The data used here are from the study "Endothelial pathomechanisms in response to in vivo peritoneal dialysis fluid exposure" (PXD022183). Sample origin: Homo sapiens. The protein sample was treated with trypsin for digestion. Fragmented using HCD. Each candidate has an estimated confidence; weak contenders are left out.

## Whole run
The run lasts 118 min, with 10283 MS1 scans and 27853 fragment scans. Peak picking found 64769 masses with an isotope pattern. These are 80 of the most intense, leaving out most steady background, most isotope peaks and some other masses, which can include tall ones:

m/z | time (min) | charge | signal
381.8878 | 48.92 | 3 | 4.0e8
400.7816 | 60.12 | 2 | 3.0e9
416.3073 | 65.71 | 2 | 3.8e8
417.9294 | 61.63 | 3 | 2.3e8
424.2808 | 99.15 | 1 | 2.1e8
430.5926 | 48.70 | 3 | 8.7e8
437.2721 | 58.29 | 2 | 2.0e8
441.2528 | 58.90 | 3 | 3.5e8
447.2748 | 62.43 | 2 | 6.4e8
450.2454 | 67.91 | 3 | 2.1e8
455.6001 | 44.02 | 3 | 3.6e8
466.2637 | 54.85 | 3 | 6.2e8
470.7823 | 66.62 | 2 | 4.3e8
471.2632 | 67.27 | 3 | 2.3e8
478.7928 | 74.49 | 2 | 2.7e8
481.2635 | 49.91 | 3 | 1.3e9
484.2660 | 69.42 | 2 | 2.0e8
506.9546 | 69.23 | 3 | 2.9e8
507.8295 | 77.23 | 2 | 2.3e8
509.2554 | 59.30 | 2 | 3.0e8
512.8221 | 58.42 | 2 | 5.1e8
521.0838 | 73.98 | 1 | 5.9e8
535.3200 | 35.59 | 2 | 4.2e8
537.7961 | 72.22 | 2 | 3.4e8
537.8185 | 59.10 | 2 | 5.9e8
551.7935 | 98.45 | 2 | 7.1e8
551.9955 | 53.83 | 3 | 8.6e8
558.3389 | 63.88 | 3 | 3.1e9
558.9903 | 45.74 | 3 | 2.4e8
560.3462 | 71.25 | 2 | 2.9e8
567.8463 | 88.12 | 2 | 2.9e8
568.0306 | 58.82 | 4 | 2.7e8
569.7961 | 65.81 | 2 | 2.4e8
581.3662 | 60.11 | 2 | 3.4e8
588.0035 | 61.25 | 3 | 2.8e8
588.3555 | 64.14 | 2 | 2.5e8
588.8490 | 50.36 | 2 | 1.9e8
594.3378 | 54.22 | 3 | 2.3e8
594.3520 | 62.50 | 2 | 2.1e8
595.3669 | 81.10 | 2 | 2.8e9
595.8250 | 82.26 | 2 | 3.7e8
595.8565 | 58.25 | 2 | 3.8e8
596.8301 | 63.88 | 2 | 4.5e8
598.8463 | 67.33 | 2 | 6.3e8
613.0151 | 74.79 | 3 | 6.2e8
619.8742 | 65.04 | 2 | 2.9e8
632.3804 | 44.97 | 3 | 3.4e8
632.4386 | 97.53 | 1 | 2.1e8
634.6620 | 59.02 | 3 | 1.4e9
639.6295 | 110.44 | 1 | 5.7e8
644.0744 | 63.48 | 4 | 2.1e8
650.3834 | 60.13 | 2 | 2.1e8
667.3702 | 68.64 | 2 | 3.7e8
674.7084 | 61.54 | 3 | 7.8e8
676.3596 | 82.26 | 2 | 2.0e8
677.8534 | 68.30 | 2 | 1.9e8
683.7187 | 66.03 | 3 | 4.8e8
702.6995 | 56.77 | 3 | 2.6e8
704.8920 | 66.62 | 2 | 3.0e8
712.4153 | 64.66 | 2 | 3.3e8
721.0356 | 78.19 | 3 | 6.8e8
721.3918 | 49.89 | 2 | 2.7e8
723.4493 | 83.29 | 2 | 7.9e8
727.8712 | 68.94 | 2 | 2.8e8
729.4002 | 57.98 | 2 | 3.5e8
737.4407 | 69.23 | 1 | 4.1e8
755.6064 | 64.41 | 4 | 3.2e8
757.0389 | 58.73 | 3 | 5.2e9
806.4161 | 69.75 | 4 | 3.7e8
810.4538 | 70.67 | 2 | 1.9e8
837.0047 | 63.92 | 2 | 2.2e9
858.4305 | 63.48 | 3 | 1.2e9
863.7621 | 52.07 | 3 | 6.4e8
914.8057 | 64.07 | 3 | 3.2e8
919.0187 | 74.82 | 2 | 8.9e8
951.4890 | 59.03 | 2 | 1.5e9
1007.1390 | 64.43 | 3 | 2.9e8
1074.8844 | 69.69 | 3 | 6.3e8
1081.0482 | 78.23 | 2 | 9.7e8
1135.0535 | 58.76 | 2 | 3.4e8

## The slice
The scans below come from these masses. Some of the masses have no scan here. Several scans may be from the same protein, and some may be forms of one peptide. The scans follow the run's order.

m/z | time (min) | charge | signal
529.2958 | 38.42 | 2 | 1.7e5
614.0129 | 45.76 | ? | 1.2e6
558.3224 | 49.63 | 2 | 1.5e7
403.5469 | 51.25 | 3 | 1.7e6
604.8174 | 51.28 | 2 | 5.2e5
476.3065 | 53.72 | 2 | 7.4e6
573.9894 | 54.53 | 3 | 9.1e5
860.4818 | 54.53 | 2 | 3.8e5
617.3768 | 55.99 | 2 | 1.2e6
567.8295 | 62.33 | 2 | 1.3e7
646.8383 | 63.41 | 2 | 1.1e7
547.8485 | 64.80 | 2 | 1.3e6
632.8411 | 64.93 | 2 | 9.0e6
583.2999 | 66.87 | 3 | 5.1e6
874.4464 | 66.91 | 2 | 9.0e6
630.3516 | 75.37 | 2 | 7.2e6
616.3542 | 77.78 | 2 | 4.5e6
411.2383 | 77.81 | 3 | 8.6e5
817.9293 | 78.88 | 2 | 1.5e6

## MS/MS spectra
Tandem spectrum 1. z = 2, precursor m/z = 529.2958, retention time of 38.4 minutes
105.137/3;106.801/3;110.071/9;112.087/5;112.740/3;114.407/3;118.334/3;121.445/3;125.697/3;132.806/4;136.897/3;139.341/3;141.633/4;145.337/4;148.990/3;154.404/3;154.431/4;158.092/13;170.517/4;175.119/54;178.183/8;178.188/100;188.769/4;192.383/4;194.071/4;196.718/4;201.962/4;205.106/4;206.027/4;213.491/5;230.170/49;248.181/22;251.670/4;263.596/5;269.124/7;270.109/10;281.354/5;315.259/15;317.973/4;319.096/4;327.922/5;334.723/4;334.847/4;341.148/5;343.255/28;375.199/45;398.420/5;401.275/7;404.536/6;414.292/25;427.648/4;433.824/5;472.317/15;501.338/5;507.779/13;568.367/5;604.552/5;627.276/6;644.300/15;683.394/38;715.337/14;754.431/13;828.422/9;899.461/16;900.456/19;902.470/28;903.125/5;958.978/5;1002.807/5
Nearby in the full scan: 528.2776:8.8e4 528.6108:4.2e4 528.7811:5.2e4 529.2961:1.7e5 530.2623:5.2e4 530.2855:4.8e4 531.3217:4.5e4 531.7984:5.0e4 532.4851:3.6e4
Best candidate: [+229.1629]-IAPGDAER
Certainty: very strong
From: Talin-2 (TLN2, Q9Y4G6)
Explained peaks: 112.087 (immonium R-NH3), 158.092 (y1-NH3), 175.119 (y1), 230.170 (whole tag), 270.109 (int PGD), 315.259 (a1), 341.148 (int APGD), 343.255 (b1), 375.199 (y3), 414.292 (b2), 568.367 (b4), 627.276 (y6-NH3), 644.300 (y6), 683.394 (b5), 715.337 (y7), 754.431 (b6)

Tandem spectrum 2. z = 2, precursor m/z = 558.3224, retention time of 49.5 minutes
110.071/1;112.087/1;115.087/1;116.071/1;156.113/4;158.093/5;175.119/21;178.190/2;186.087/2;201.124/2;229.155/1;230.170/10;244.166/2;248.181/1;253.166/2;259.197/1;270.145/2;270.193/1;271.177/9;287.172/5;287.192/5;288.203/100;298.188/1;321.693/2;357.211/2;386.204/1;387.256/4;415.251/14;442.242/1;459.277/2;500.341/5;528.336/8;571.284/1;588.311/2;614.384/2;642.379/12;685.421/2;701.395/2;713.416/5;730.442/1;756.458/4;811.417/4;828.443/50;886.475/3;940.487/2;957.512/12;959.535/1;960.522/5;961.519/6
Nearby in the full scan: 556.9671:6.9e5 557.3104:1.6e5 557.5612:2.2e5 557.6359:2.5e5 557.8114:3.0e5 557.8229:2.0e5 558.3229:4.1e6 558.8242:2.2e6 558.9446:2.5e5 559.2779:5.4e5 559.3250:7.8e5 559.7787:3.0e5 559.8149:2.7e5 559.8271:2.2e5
Best candidate: [+229.1629]-ANLNADLR
Certainty: moderate
Explained peaks: 112.087 (immonium R-NH3), 158.093 (y1-NH3), 175.119 (y1), 186.087 (int NA), 230.170 (whole tag), 270.193 (y2-H2O), 271.177 (y2-NH3), 288.203 (y2), 386.204 (y3-NH3), 387.256 (a2), 415.251 (b2), 500.341 (a3), 528.336 (b3), 571.284 (y5-NH3), 588.311 (y5), 614.384 (a4), 642.379 (b4), 685.421 (a5), 701.395 (y6), 713.416 (b5), 811.417 (b6-NH3), 828.443 (b6)

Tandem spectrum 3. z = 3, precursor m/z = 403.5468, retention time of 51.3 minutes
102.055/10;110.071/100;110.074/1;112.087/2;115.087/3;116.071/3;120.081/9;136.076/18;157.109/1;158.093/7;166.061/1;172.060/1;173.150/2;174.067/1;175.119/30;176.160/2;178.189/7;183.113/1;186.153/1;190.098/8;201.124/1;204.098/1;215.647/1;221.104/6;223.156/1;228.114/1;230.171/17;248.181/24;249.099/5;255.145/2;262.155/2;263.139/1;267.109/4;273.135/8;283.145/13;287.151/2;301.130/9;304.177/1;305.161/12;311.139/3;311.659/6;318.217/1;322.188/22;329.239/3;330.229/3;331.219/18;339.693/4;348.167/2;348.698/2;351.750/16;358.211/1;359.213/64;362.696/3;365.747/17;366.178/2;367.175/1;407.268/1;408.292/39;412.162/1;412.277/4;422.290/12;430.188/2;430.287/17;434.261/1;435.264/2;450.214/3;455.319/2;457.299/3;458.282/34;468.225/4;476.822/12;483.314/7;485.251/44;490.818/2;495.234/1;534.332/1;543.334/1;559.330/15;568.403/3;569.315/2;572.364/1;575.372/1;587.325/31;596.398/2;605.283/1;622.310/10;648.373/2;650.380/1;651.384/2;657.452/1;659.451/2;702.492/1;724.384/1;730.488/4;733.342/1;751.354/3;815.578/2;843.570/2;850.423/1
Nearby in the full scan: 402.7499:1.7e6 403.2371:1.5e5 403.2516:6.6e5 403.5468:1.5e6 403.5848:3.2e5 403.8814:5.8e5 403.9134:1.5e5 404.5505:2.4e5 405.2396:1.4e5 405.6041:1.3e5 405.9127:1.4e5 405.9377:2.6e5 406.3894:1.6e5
Best candidate: [+229.1629]-EVEHYFR
Certainty: very strong
From: Collagen alpha-6(VI) chain (COL6A6, A6NMZ7)
Explained peaks: 102.055 (immonium E), 110.071 (immonium H), 112.087 (immonium R-NH3), 120.081 (immonium F), 136.076 (immonium Y), 157.109 (y1-H2O), 158.093 (y1-NH3), 175.119 (y1), 230.171 (whole tag), 249.099 (int EH-H2O), 267.109 (int EH), 273.135 (int HY-CO), 283.145 (int YF-CO), 301.130 (int HY), 304.177 (y2-H2O), 305.161 (y2-NH3), 311.139 (int YF), 311.659 (y4^2), 322.188 (y2), 331.219 (a1), 348.167 (int VEH-H2O), 359.213 (b1), 362.696 (b4^2), 366.178 (int VEH), 367.175 (y5-H2O^2), 430.287 (a2), 458.282 (b2), 468.225 (y3-NH3), 485.251 (y3), 559.330 (a3), 569.315 (b3-H2O), 587.325 (b3), 605.283 (y4-NH3), 622.310 (y4), 724.384 (b4), 733.342 (y5-H2O), 751.354 (y5), 850.423 (y6)

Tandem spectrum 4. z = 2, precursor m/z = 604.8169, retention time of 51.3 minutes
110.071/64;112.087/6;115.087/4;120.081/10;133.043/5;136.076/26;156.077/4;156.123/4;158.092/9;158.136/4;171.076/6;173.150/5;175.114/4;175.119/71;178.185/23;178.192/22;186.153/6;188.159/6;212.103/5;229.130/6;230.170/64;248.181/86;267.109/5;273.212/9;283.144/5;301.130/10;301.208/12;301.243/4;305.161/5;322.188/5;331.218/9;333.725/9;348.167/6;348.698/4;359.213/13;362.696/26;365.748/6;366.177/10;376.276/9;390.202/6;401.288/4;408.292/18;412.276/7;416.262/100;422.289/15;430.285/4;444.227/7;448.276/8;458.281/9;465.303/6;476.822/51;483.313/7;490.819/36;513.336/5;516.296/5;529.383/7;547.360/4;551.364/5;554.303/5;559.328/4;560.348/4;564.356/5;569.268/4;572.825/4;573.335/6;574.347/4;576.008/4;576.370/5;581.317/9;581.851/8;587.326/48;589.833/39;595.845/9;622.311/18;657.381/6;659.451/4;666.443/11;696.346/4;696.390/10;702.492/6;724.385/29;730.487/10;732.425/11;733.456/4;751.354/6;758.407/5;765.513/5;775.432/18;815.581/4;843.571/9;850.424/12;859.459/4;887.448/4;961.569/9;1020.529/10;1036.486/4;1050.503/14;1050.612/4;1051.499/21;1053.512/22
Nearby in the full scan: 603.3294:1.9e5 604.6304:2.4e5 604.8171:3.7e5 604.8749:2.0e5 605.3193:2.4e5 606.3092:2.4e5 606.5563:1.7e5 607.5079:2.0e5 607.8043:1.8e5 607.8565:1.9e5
The same neutral mass as scan 3, at another charge and at about the same time. Recurring here: scan 3's b3, b4, b4^2, y1, y2, y4, y5 and y6.
Best candidate: [+229.1629]-EVEHYFR
Certainty: strong
From: Collagen alpha-6(VI) chain (COL6A6, A6NMZ7)
Explained peaks: 110.071 (immonium H), 112.087 (immonium R-NH3), 120.081 (immonium F), 136.076 (immonium Y), 158.092 (y1-NH3), 175.119 (y1), 230.170 (whole tag), 305.161 (y2-NH3), 322.188 (y2), 331.218 (a1), 348.167 (int VEH-H2O), 359.213 (b1), 362.696 (b4^2), 366.177 (int VEH), 430.285 (a2), 444.227 (b5^2), 458.281 (b2), 559.328 (a3), 587.326 (b3), 622.311 (y4), 696.390 (a4), 724.385 (b4), 751.354 (y5), 850.424 (y6), 859.459 (a5), 887.448 (b5)

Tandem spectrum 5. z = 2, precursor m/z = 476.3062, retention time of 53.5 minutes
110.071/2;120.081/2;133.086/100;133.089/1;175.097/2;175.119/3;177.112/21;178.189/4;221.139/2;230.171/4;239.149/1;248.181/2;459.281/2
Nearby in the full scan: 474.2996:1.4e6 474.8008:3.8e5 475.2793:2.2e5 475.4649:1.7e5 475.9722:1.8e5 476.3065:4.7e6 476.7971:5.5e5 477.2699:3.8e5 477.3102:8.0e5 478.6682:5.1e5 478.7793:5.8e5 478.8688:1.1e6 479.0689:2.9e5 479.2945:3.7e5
Best candidate: unidentified

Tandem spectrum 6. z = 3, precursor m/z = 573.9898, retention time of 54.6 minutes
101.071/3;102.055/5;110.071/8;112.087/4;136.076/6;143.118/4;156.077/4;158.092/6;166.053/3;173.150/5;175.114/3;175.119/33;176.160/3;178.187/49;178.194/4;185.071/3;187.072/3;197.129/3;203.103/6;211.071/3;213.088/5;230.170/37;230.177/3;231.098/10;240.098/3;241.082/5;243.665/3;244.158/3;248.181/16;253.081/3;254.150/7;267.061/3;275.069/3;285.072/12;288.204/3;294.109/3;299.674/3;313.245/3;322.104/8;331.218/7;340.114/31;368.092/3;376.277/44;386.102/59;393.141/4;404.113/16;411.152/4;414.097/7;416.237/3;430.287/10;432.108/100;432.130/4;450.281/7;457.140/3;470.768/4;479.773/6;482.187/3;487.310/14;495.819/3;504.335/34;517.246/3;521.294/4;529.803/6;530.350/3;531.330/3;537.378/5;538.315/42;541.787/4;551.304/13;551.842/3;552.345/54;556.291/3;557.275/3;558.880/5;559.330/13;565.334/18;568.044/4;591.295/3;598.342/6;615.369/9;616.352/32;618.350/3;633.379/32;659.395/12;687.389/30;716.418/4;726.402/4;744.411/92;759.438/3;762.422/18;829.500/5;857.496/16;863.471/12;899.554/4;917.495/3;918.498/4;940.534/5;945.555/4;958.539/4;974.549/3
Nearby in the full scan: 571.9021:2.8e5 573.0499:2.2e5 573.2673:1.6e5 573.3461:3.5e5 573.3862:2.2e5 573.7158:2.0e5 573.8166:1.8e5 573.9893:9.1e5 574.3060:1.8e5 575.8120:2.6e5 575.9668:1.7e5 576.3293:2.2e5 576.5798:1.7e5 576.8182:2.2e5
Best candidate: [+229.1629]-TVEGAGLTEEQK[+229.1629]
Certainty: very strong
From: Protein-glutamine gamma-glutamyltransferase 2 (TGM2, P21980)
Explained peaks: 101.071 (immonium Q), 102.055 (immonium E), 230.170 (whole tag), 244.158 (y2-NH3^2), 331.218 (b1), 376.277 (y1), 430.287 (b2), 479.773 (y6-H2O^2), 487.310 (y2-NH3), 504.335 (y2), 531.330 (a3), 559.330 (b3), 598.342 (b4-H2O), 615.369 (y3-H2O), 616.352 (b4), 633.379 (y3), 659.395 (a5), 687.389 (b5), 716.418 (a6), 726.402 (b6-H2O), 744.411 (b6), 762.422 (y4), 829.500 (a7), 857.496 (b7), 863.471 (y5), 940.534 (b8-H2O), 958.539 (b8)

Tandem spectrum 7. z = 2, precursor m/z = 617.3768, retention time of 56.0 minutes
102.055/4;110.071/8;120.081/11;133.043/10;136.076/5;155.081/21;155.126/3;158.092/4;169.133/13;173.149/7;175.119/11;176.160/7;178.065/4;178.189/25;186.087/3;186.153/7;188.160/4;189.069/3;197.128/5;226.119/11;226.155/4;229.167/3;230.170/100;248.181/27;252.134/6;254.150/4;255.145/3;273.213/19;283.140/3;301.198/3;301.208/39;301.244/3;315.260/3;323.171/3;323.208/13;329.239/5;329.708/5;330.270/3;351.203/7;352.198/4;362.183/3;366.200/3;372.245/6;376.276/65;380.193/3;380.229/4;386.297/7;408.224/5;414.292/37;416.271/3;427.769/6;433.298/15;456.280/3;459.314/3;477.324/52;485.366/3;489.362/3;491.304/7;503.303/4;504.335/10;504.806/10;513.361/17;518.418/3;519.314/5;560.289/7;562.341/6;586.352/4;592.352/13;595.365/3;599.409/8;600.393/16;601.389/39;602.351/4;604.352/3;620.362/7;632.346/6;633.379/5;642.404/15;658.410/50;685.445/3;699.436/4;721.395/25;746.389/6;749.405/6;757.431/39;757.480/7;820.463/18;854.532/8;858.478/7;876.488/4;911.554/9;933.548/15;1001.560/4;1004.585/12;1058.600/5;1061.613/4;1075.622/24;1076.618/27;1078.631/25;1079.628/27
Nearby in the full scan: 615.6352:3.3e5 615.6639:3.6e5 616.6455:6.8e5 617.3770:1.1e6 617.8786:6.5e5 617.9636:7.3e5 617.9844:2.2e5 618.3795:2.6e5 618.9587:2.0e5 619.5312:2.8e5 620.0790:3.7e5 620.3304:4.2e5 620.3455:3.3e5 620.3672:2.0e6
Best candidate: [+229.1629]-ALVEDTK[+229.1629]
Certainty: very strong
From: Talin-2 (TLN2, Q9Y4G6)
Explained peaks: 102.055 (immonium E), 230.170 (whole tag), 273.213 (a1), 301.208 (b1), 352.198 (y4-H2O^2), 376.276 (y1), 386.297 (a2), 414.292 (b2), 459.314 (y2-H2O), 477.324 (y2), 485.366 (a3), 513.361 (b3), 592.352 (y3), 642.404 (b4), 721.395 (y4), 757.431 (b5), 820.463 (y5), 858.478 (b6), 933.548 (y6)

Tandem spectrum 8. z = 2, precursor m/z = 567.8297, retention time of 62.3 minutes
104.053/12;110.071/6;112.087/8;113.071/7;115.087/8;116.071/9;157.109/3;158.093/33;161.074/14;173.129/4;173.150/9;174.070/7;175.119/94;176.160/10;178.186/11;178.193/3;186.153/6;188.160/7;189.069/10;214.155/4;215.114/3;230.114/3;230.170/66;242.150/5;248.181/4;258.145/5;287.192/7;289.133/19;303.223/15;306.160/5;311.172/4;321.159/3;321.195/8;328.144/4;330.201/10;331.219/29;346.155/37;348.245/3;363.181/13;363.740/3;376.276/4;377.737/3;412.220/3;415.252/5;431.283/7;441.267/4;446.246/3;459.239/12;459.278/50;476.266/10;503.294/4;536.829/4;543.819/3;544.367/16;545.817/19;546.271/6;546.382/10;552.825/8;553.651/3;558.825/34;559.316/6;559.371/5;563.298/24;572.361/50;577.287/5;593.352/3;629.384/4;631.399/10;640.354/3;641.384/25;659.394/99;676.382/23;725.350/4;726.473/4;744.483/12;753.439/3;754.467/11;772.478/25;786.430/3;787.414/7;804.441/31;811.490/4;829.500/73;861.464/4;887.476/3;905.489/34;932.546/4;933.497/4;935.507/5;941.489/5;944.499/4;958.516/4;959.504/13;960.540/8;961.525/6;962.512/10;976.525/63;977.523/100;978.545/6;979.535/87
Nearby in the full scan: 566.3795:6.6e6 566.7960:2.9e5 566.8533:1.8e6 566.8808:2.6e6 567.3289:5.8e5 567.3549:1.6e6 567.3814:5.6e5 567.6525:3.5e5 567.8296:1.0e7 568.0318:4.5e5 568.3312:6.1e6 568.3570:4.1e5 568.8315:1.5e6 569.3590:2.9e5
Best candidate: [+229.1629]-TQLSIGMR
Certainty: very strong
From: Collagen alpha-6(VI) chain (COL6A6, A6NMZ7)
Explained peaks: 104.053 (immonium M), 112.087 (immonium R-NH3), 157.109 (y1-H2O), 158.093 (y1-NH3), 161.074 (int GM-CO), 175.119 (y1), 189.069 (int GM), 214.155 (int QL-CO), 230.170 (whole tag), 242.150 (int QL), 258.145 (int SIG), 289.133 (y2-NH3), 303.223 (a1), 306.160 (y2), 331.219 (b1), 346.155 (y3-NH3), 363.181 (y3), 431.283 (a2), 441.267 (b2-H2O), 459.239 (y4-NH3), 459.278 (b2), 476.266 (y4), 544.367 (a3), 546.271 (y5-NH3), 558.825 (prec-H2O^2), 559.316 (prec-NH3^2), 563.298 (y5), 572.361 (b3), 631.399 (a4), 641.384 (b4-H2O), 659.394 (b4), 676.382 (y6), 744.483 (a5), 754.467 (b5-H2O), 772.478 (b5), 786.430 (y7-H2O), 787.414 (y7-NH3), 804.441 (y7), 811.490 (b6-H2O), 829.500 (b6), 932.546 (a7), 960.540 (b7)

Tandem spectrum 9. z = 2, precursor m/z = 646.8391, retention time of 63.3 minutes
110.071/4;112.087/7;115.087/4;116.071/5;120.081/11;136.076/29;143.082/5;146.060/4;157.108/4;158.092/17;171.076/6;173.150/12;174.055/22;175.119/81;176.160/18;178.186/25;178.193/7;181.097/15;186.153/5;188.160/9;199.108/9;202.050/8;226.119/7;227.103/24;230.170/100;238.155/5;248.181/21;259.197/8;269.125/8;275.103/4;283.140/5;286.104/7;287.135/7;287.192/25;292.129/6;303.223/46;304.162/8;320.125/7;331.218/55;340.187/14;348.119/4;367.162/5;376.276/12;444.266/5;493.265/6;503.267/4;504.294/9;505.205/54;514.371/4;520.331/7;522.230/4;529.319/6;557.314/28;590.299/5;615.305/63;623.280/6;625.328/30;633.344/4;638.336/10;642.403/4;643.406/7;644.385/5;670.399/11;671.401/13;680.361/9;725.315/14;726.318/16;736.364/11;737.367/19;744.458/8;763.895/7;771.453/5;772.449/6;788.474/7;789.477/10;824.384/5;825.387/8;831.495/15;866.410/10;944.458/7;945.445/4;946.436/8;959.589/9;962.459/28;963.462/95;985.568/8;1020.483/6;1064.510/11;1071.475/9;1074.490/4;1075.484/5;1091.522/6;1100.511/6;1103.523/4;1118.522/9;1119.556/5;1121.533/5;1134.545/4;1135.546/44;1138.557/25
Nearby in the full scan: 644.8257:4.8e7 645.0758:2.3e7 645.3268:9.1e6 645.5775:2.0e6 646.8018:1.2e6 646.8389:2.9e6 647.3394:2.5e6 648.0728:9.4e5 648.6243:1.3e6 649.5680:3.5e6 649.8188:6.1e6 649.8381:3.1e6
Best candidate: [+229.1629]-TPELTW[+31.9898]ER
Certainty: strong
From: S-adenosylhomocysteine hydrolase-like protein 1 (AHCYL1, O43865) (or a close relative)
Explained peaks: 112.087 (immonium R-NH3), 157.108 (y1-H2O), 158.092 (y1-NH3), 175.119 (y1), 230.170 (whole tag), 287.135 (y2-NH3), 303.223 (a1), 304.162 (y2), 331.218 (b1), 340.187 (int PEL), 505.205 (y3-NH3), 522.230 (y3), 529.319 (a3), 557.314 (b3), 623.280 (y4), 642.403 (a4), 670.399 (b4), 736.364 (y5), 771.453 (b5), 944.458 (y7-H2O), 962.459 (y7)

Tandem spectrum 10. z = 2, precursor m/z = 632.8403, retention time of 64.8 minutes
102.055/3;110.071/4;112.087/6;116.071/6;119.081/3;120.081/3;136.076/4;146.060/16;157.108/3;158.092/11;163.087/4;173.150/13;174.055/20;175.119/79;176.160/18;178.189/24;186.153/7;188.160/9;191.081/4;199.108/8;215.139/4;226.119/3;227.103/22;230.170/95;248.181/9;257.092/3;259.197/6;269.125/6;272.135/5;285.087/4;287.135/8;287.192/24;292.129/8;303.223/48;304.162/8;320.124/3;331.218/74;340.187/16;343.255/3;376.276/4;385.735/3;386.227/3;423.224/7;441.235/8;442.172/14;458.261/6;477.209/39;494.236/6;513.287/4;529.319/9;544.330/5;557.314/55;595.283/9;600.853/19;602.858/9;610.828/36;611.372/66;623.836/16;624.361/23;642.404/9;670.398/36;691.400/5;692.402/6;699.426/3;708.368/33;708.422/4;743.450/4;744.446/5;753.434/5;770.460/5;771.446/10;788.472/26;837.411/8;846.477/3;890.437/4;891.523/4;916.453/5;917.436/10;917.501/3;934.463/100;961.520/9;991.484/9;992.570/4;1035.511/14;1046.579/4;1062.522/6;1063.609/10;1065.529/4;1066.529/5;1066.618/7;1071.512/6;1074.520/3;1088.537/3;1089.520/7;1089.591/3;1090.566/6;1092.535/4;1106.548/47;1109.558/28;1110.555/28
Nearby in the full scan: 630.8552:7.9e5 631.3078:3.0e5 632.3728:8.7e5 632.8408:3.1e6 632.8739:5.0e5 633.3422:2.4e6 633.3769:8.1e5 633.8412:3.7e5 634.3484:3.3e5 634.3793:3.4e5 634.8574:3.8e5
Compared with scan 9, this peptide measures about 28.00 Da lighter. Shared peaks include that scan's b1, b3, b4, b5, y1 and y2. Moved by the same mass: that scan's y3 to 494.236, y4 to 595.283, y5 to 708.368, y7 to 934.463.
Best candidate: [+229.1629]-TPELTW[+3.9949]ER
Certainty: strong
From: S-adenosylhomocysteine hydrolase-like protein 1 (AHCYL1, O43865) (or a close relative)
Explained peaks: 102.055 (immonium E), 112.087 (immonium R-NH3), 157.108 (y1-H2O), 158.092 (y1-NH3), 175.119 (y1), 199.108 (int PE-CO), 215.139 (int LT), 227.103 (int PE), 230.170 (whole tag), 287.135 (y2-NH3), 292.129 (int TW[+3.9949]), 303.223 (a1), 304.162 (y2), 320.124 (int W[+3.9949]E), 331.218 (b1), 340.187 (int PEL), 441.235 (int PELT), 477.209 (y3-NH3), 494.236 (y3), 529.319 (a3), 557.314 (b3), 595.283 (y4), 623.836 (prec-H2O^2), 642.404 (a4), 670.398 (b4), 708.368 (y5), 743.450 (a5), 753.434 (b5-H2O), 771.446 (b5), 837.411 (y6), 916.453 (y7-H2O), 917.436 (y7-NH3), 934.463 (y7), 961.520 (b6), 1090.566 (b7)

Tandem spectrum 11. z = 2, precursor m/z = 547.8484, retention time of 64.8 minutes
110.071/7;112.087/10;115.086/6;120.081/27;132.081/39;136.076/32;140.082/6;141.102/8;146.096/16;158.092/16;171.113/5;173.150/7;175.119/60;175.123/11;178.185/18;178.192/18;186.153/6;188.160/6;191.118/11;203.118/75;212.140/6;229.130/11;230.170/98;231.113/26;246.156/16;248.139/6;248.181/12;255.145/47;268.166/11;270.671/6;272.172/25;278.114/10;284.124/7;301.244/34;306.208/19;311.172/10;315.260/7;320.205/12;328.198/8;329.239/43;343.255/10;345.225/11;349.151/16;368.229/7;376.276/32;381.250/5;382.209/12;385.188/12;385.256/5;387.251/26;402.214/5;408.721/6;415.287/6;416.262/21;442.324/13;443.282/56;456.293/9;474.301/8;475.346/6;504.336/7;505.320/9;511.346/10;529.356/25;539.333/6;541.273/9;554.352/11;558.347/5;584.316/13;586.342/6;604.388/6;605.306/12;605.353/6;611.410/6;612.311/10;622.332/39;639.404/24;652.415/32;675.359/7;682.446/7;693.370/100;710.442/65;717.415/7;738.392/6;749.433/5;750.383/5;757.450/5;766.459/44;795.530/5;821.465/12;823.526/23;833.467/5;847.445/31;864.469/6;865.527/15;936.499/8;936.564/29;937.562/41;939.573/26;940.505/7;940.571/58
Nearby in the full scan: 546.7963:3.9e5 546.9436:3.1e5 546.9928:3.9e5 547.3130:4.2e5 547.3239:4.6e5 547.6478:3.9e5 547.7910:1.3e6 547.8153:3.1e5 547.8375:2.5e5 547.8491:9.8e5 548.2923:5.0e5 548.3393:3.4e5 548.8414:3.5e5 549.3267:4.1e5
Best candidate: [+229.1629]-VNPVALPR
Certainty: very strong
From: Cathepsin G (CTSG, P08311)
Explained peaks: 112.087 (immonium R-NH3), 158.092 (y1-NH3), 175.119 (y1), 230.170 (whole tag), 255.145 (y2-NH3), 268.166 (int PVA), 272.172 (y2), 301.244 (a1), 311.172 (int NPV), 329.239 (b1), 368.229 (y3-NH3), 381.250 (int PVAL), 382.209 (int NPVA), 385.256 (y3), 415.287 (a2), 443.282 (b2), 456.293 (y4), 539.333 (prec-NH3^2), 611.410 (a4), 639.404 (b4), 652.415 (y6), 682.446 (a5), 710.442 (b5), 749.433 (y7-NH3), 766.459 (y7), 795.530 (a6), 823.526 (b6)

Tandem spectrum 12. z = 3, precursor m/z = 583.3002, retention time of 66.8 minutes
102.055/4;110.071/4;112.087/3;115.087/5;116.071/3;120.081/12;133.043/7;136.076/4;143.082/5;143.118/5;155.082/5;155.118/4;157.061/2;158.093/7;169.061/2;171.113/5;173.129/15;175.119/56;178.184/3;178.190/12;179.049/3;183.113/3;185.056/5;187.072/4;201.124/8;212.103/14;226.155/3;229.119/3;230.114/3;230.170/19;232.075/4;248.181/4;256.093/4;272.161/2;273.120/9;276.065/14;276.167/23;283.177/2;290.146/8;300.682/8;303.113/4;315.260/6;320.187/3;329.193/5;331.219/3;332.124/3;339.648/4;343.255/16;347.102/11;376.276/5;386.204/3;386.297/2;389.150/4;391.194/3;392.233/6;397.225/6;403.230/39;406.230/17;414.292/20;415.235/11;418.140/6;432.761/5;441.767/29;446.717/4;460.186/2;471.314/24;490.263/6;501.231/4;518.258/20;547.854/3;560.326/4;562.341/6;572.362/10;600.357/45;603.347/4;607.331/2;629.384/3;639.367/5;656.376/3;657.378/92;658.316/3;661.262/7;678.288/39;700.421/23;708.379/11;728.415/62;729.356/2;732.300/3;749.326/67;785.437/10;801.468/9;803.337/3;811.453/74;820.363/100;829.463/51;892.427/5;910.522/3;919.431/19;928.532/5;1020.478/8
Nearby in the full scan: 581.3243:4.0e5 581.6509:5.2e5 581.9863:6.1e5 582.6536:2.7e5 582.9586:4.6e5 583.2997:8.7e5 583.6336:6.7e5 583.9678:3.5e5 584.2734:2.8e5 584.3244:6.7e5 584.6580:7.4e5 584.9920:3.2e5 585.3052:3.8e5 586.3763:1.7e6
Best candidate: [+229.1629]-LAGEGATVAAC[+57.0215]DLDR
Certainty: very strong
From: (3R)-3-hydroxyacyl-CoA dehydrogenase (HSD17B8, Q92506)
Explained peaks: 102.055 (immonium E), 112.087 (immonium R-NH3), 115.087 (int AA-CO), 133.043 (immonium C(cam)), 143.082 (int AA), 143.118 (int VA-CO), 158.093 (y1-NH3), 169.061 (int GE-H2O), 171.113 (int VA), 173.129 (int TV-CO), 175.119 (y1), 183.113 (int TV-H2O), 187.072 (int GE), 201.124 (int TV), 212.103 (int GAT-H2O), 229.119 (int DL), 230.114 (int GAT), 230.170 (whole tag), 232.075 (int AC[+57.0215]), 272.161 (int ATV), 273.120 (y2-NH3), 276.065 (int C[+57.0215]D), 290.146 (y2), 303.113 (int AAC[+57.0215]), 315.260 (a1), 339.648 (y5^2), 343.255 (b1), 347.102 (int AC[+57.0215]D), 386.204 (y3-NH3), 386.297 (a2), 389.150 (int C[+57.0215]DL), 403.230 (y3), 414.292 (b2), 418.140 (int AAC[+57.0215]D), 460.186 (int AC[+57.0215]DL), 471.314 (b3), 501.231 (y4-NH3), 518.258 (y4), 572.362 (a4), 600.357 (b4), 629.384 (a5), 639.367 (b5-H2O), 657.378 (b5), 661.262 (y5-NH3), 678.288 (y5), 700.421 (a6), 728.415 (b6), 732.300 (y6-NH3), 749.326 (y6), 801.468 (a7), 803.337 (y7-NH3), 811.453 (b7-H2O), 820.363 (y7), 829.463 (b7), 910.522 (b8-H2O), 919.431 (y8), 928.532 (b8), 1020.478 (y9)

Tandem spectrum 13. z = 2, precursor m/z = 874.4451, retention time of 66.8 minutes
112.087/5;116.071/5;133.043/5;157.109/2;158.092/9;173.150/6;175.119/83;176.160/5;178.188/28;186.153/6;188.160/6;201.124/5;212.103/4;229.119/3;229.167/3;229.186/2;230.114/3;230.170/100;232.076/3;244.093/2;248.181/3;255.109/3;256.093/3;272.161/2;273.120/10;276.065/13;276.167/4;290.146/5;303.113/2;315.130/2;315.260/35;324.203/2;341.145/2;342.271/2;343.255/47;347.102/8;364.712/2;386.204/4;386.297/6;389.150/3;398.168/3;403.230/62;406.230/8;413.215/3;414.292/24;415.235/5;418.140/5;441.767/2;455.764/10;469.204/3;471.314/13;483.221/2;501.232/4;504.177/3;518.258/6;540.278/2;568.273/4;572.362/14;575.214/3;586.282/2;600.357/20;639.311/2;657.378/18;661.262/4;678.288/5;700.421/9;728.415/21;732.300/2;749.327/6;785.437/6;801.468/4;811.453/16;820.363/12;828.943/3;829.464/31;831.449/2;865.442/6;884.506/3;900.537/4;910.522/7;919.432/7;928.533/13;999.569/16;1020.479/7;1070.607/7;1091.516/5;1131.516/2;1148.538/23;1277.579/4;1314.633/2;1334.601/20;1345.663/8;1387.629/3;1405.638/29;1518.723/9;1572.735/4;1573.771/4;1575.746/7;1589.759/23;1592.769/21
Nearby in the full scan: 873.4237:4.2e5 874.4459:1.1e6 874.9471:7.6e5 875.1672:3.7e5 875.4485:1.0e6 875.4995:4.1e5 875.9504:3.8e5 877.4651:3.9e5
The same neutral mass as scan 12, in a different charge state and at about the same time. The peaks in common include that scan's y2, y3, y4, y5, y6, y7, y8 and y9.
Best candidate: [+229.1629]-LAGEGATVAAC[+57.0215]DLDR
Certainty: very strong
From: (3R)-3-hydroxyacyl-CoA dehydrogenase (HSD17B8, Q92506)
Explained peaks: 112.087 (immonium R-NH3), 133.043 (immonium C(cam)), 157.109 (y1-H2O), 158.092 (y1-NH3), 175.119 (y1), 201.124 (int TV), 212.103 (int GAT-H2O), 229.119 (int DL), 230.114 (int GAT), 230.170 (whole tag), 232.076 (int AC[+57.0215]), 244.093 (int GEG), 272.161 (int ATV), 273.120 (y2-NH3), 276.065 (int C[+57.0215]D), 290.146 (y2), 303.113 (int AAC[+57.0215]), 315.130 (int AGEG), 315.260 (a1), 343.255 (b1), 347.102 (int AC[+57.0215]D), 386.204 (y3-NH3), 386.297 (a2), 389.150 (int C[+57.0215]DL), 403.230 (y3), 414.292 (b2), 418.140 (int AAC[+57.0215]D), 471.314 (b3), 501.232 (y4-NH3), 504.177 (int C[+57.0215]DLD), 518.258 (y4), 572.362 (a4), 600.357 (b4), 657.378 (b5), 661.262 (y5-NH3), 678.288 (y5), 700.421 (a6), 728.415 (b6), 732.300 (y6-NH3), 749.327 (y6), 801.468 (a7), 811.453 (b7-H2O), 820.363 (y7), 829.464 (b7), 865.442 (prec-H2O^2), 900.537 (a8), 910.522 (b8-H2O), 919.432 (y8), 928.533 (b8), 999.569 (b9), 1020.479 (y9), 1070.607 (b10), 1091.516 (y10), 1131.516 (y11-NH3), 1148.538 (y11), 1277.579 (y12), 1334.601 (y13), 1345.663 (b12), 1387.629 (y14-H2O), 1405.638 (y14), 1573.771 (b14)

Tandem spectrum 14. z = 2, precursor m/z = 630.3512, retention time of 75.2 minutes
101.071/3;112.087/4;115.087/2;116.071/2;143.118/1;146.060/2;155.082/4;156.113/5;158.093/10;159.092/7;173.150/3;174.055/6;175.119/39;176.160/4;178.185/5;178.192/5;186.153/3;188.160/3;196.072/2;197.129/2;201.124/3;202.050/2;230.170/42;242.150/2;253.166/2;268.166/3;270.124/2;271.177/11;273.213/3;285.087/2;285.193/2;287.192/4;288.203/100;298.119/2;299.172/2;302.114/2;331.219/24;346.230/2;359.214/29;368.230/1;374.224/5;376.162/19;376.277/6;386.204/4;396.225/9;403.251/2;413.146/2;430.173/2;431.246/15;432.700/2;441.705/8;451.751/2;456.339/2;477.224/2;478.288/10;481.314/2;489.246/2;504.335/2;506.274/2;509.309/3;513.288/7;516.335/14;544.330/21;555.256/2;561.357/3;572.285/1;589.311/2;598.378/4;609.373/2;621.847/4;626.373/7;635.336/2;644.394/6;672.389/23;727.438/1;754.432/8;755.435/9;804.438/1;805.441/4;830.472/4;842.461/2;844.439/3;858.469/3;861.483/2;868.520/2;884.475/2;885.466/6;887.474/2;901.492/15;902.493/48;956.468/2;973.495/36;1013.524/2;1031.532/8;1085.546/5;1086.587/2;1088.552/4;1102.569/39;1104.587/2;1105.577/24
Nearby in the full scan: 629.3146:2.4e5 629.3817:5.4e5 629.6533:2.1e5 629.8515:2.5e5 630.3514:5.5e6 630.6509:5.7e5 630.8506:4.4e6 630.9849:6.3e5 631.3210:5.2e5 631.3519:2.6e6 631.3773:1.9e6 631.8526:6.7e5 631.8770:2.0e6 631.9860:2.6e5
Best candidate: [+229.1629]-EPGLQIW[+31.9898]R
Certainty: strong
From: Gelsolin (GSN, P06396)
Explained peaks: 101.071 (immonium Q), 112.087 (immonium R-NH3), 158.093 (y1-NH3), 159.092 (immonium W), 175.119 (y1), 230.170 (whole tag), 268.166 (int PGL), 299.172 (int GLQ), 331.219 (a1), 359.214 (b1), 376.162 (y2-NH3), 396.225 (int PGLQ), 489.246 (y3-NH3), 506.274 (y3), 509.309 (int PGLQI), 513.288 (b3), 598.378 (a4), 626.373 (b4), 754.432 (b5), 804.438 (y6), 901.492 (y7)

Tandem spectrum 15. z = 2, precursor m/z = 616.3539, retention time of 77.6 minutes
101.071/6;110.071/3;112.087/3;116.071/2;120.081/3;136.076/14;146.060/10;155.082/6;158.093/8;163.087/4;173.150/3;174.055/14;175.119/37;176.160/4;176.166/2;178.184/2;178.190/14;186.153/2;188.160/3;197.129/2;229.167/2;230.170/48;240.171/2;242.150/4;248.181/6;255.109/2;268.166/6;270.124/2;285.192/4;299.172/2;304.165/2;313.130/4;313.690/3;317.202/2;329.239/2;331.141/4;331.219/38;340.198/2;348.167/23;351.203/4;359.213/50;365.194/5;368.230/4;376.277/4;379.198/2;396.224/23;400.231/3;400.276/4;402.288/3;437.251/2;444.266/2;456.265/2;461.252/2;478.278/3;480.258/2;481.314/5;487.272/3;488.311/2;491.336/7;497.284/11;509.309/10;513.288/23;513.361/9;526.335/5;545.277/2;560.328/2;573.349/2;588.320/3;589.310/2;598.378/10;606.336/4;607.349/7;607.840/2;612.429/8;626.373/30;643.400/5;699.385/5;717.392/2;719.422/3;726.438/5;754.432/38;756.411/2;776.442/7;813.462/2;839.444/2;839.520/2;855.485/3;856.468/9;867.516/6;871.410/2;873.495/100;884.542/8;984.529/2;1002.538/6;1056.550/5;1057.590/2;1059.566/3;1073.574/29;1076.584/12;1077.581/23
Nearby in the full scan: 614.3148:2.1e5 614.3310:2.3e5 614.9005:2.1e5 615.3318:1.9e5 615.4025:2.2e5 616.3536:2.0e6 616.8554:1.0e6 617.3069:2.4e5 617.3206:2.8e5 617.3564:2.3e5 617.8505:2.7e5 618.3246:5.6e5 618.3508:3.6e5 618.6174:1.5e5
Compared with scan 14, the neutral mass is about 27.99 Da lighter. The peaks in common include scan 14's b1, b3, b4, b5 and y1. Moved by the same mass: that scan's y3 to 478.278, y6 to 776.442, y7 to 873.495.
Best candidate: [+229.1629]-EPGLQIW[+3.9949]R
Certainty: strong
From: Gelsolin (GSN, P06396)
Explained peaks: 101.071 (immonium Q), 112.087 (immonium R-NH3), 155.082 (int PG), 158.093 (y1-NH3), 175.119 (y1), 230.170 (whole tag), 242.150 (int LQ), 268.166 (int PGL), 299.172 (int GLQ), 304.165 (int IW[+3.9949]), 331.219 (a1), 348.167 (y2-NH3), 359.213 (b1), 365.194 (y2), 396.224 (int PGLQ), 437.251 (y7^2), 456.265 (b2), 461.252 (y3-NH3), 478.278 (y3), 509.309 (int PGLQI), 513.288 (b3), 589.310 (y4-NH3), 598.378 (a4), 606.336 (y4), 607.349 (prec-H2O^2), 607.840 (prec-NH3^2), 626.373 (b4), 699.385 (int PGLQIW[+3.9949]), 719.422 (y5), 726.438 (a5), 754.432 (b5), 776.442 (y6), 839.520 (a6), 856.468 (y7-NH3), 867.516 (b6), 873.495 (y7), 1057.590 (b7)

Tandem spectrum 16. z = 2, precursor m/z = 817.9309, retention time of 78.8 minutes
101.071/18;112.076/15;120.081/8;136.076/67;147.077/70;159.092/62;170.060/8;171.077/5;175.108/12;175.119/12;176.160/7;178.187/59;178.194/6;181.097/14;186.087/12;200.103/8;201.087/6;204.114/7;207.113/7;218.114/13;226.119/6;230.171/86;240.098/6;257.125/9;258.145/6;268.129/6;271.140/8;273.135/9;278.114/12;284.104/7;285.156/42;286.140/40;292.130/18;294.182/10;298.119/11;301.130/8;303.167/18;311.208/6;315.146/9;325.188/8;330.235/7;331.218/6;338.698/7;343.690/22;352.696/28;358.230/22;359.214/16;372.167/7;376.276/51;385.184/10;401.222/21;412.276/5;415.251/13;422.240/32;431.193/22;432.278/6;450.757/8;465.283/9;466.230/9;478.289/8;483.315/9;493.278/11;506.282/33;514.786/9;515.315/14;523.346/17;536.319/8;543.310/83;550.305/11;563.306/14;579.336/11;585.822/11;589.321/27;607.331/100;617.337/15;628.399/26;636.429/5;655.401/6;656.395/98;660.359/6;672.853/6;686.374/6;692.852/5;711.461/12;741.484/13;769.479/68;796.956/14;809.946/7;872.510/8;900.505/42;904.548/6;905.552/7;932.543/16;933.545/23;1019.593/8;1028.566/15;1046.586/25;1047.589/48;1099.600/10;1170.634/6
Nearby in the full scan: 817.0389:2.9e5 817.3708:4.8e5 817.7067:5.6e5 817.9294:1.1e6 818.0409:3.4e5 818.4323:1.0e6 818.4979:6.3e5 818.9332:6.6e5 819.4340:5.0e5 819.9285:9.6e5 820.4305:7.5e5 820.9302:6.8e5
Best candidate: [+229.1629]-QGQIIYNWQGAQ
Certainty: very strong
From: Gelsolin (GSN, P06396)
Explained peaks: 101.071 (immonium Q), 136.076 (immonium Y), 147.077 (y1), 159.092 (immonium W), 200.103 (y2-H2O), 201.087 (y2-NH3), 218.114 (y2), 230.171 (whole tag), 257.125 (y3-H2O), 330.235 (a1), 358.230 (b1), 372.167 (int WQG), 385.184 (y4-H2O), 415.251 (b2), 515.315 (a3), 543.310 (b3), 628.399 (a4), 656.395 (b4), 741.484 (a5), 769.479 (b5), 904.548 (a6), 932.543 (b6), 1028.566 (b7-H2O), 1046.586 (b7)

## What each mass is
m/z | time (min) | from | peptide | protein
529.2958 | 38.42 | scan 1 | [+229.1629]-IAPGDAER | TLN2
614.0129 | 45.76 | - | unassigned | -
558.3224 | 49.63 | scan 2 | [+229.1629]-ANLNADLR (uncertain) | -
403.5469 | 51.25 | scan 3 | [+229.1629]-EVEHYFR | COL6A6
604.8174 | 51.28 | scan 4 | [+229.1629]-EVEHYFR | COL6A6
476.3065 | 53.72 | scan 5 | unassigned | -
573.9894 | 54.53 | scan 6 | [+229.1629]-TVEGAGLTEEQK[+229.1629] | TGM2
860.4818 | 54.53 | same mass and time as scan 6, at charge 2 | [+229.1629]-TVEGAGLTEEQK[+229.1629] | TGM2
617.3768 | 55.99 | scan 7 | [+229.1629]-ALVEDTK[+229.1629] | TLN2
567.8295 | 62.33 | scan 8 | [+229.1629]-TQLSIGMR | COL6A6
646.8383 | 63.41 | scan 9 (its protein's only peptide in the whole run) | [+229.1629]-TPELTW[+31.9898]ER | AHCYL1 (or a close relative) (rests on one peptide)
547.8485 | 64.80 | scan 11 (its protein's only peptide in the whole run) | [+229.1629]-VNPVALPR | CTSG (rests on one peptide)
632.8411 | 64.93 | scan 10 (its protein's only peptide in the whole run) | [+229.1629]-TPELTW[+3.9949]ER | AHCYL1 (or a close relative) (rests on one peptide)
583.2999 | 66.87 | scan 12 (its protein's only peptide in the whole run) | [+229.1629]-LAGEGATVAAC[+57.0215]DLDR | HSD17B8 (rests on one peptide)
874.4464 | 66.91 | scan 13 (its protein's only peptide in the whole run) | [+229.1629]-LAGEGATVAAC[+57.0215]DLDR | HSD17B8 (rests on one peptide)
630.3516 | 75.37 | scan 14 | [+229.1629]-EPGLQIW[+31.9898]R | GSN
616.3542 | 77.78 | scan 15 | [+229.1629]-EPGLQIW[+3.9949]R | GSN
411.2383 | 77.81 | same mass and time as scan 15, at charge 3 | [+229.1629]-EPGLQIW[+3.9949]R | GSN
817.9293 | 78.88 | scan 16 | [+229.1629]-QGQIIYNWQGAQ | GSN

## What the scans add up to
- Scans 1 and 7: 2 peptides of Talin-2 (TLN2, Q9Y4G6). These scans cover residues 1176-1183 and 2026-2032 of its 2542 residues.
- Scans 3, 4 and 8: 2 peptides of Collagen alpha-6(VI) chain (COL6A6, A6NMZ7). These scans cover residues 1085-1091 and 1358-1365 of its 2263 residues.
- Scans 14, 15 and 16: 2 peptides of Gelsolin (GSN, P06396). These scans cover residues 65-72 and 486-497 of its 782 residues.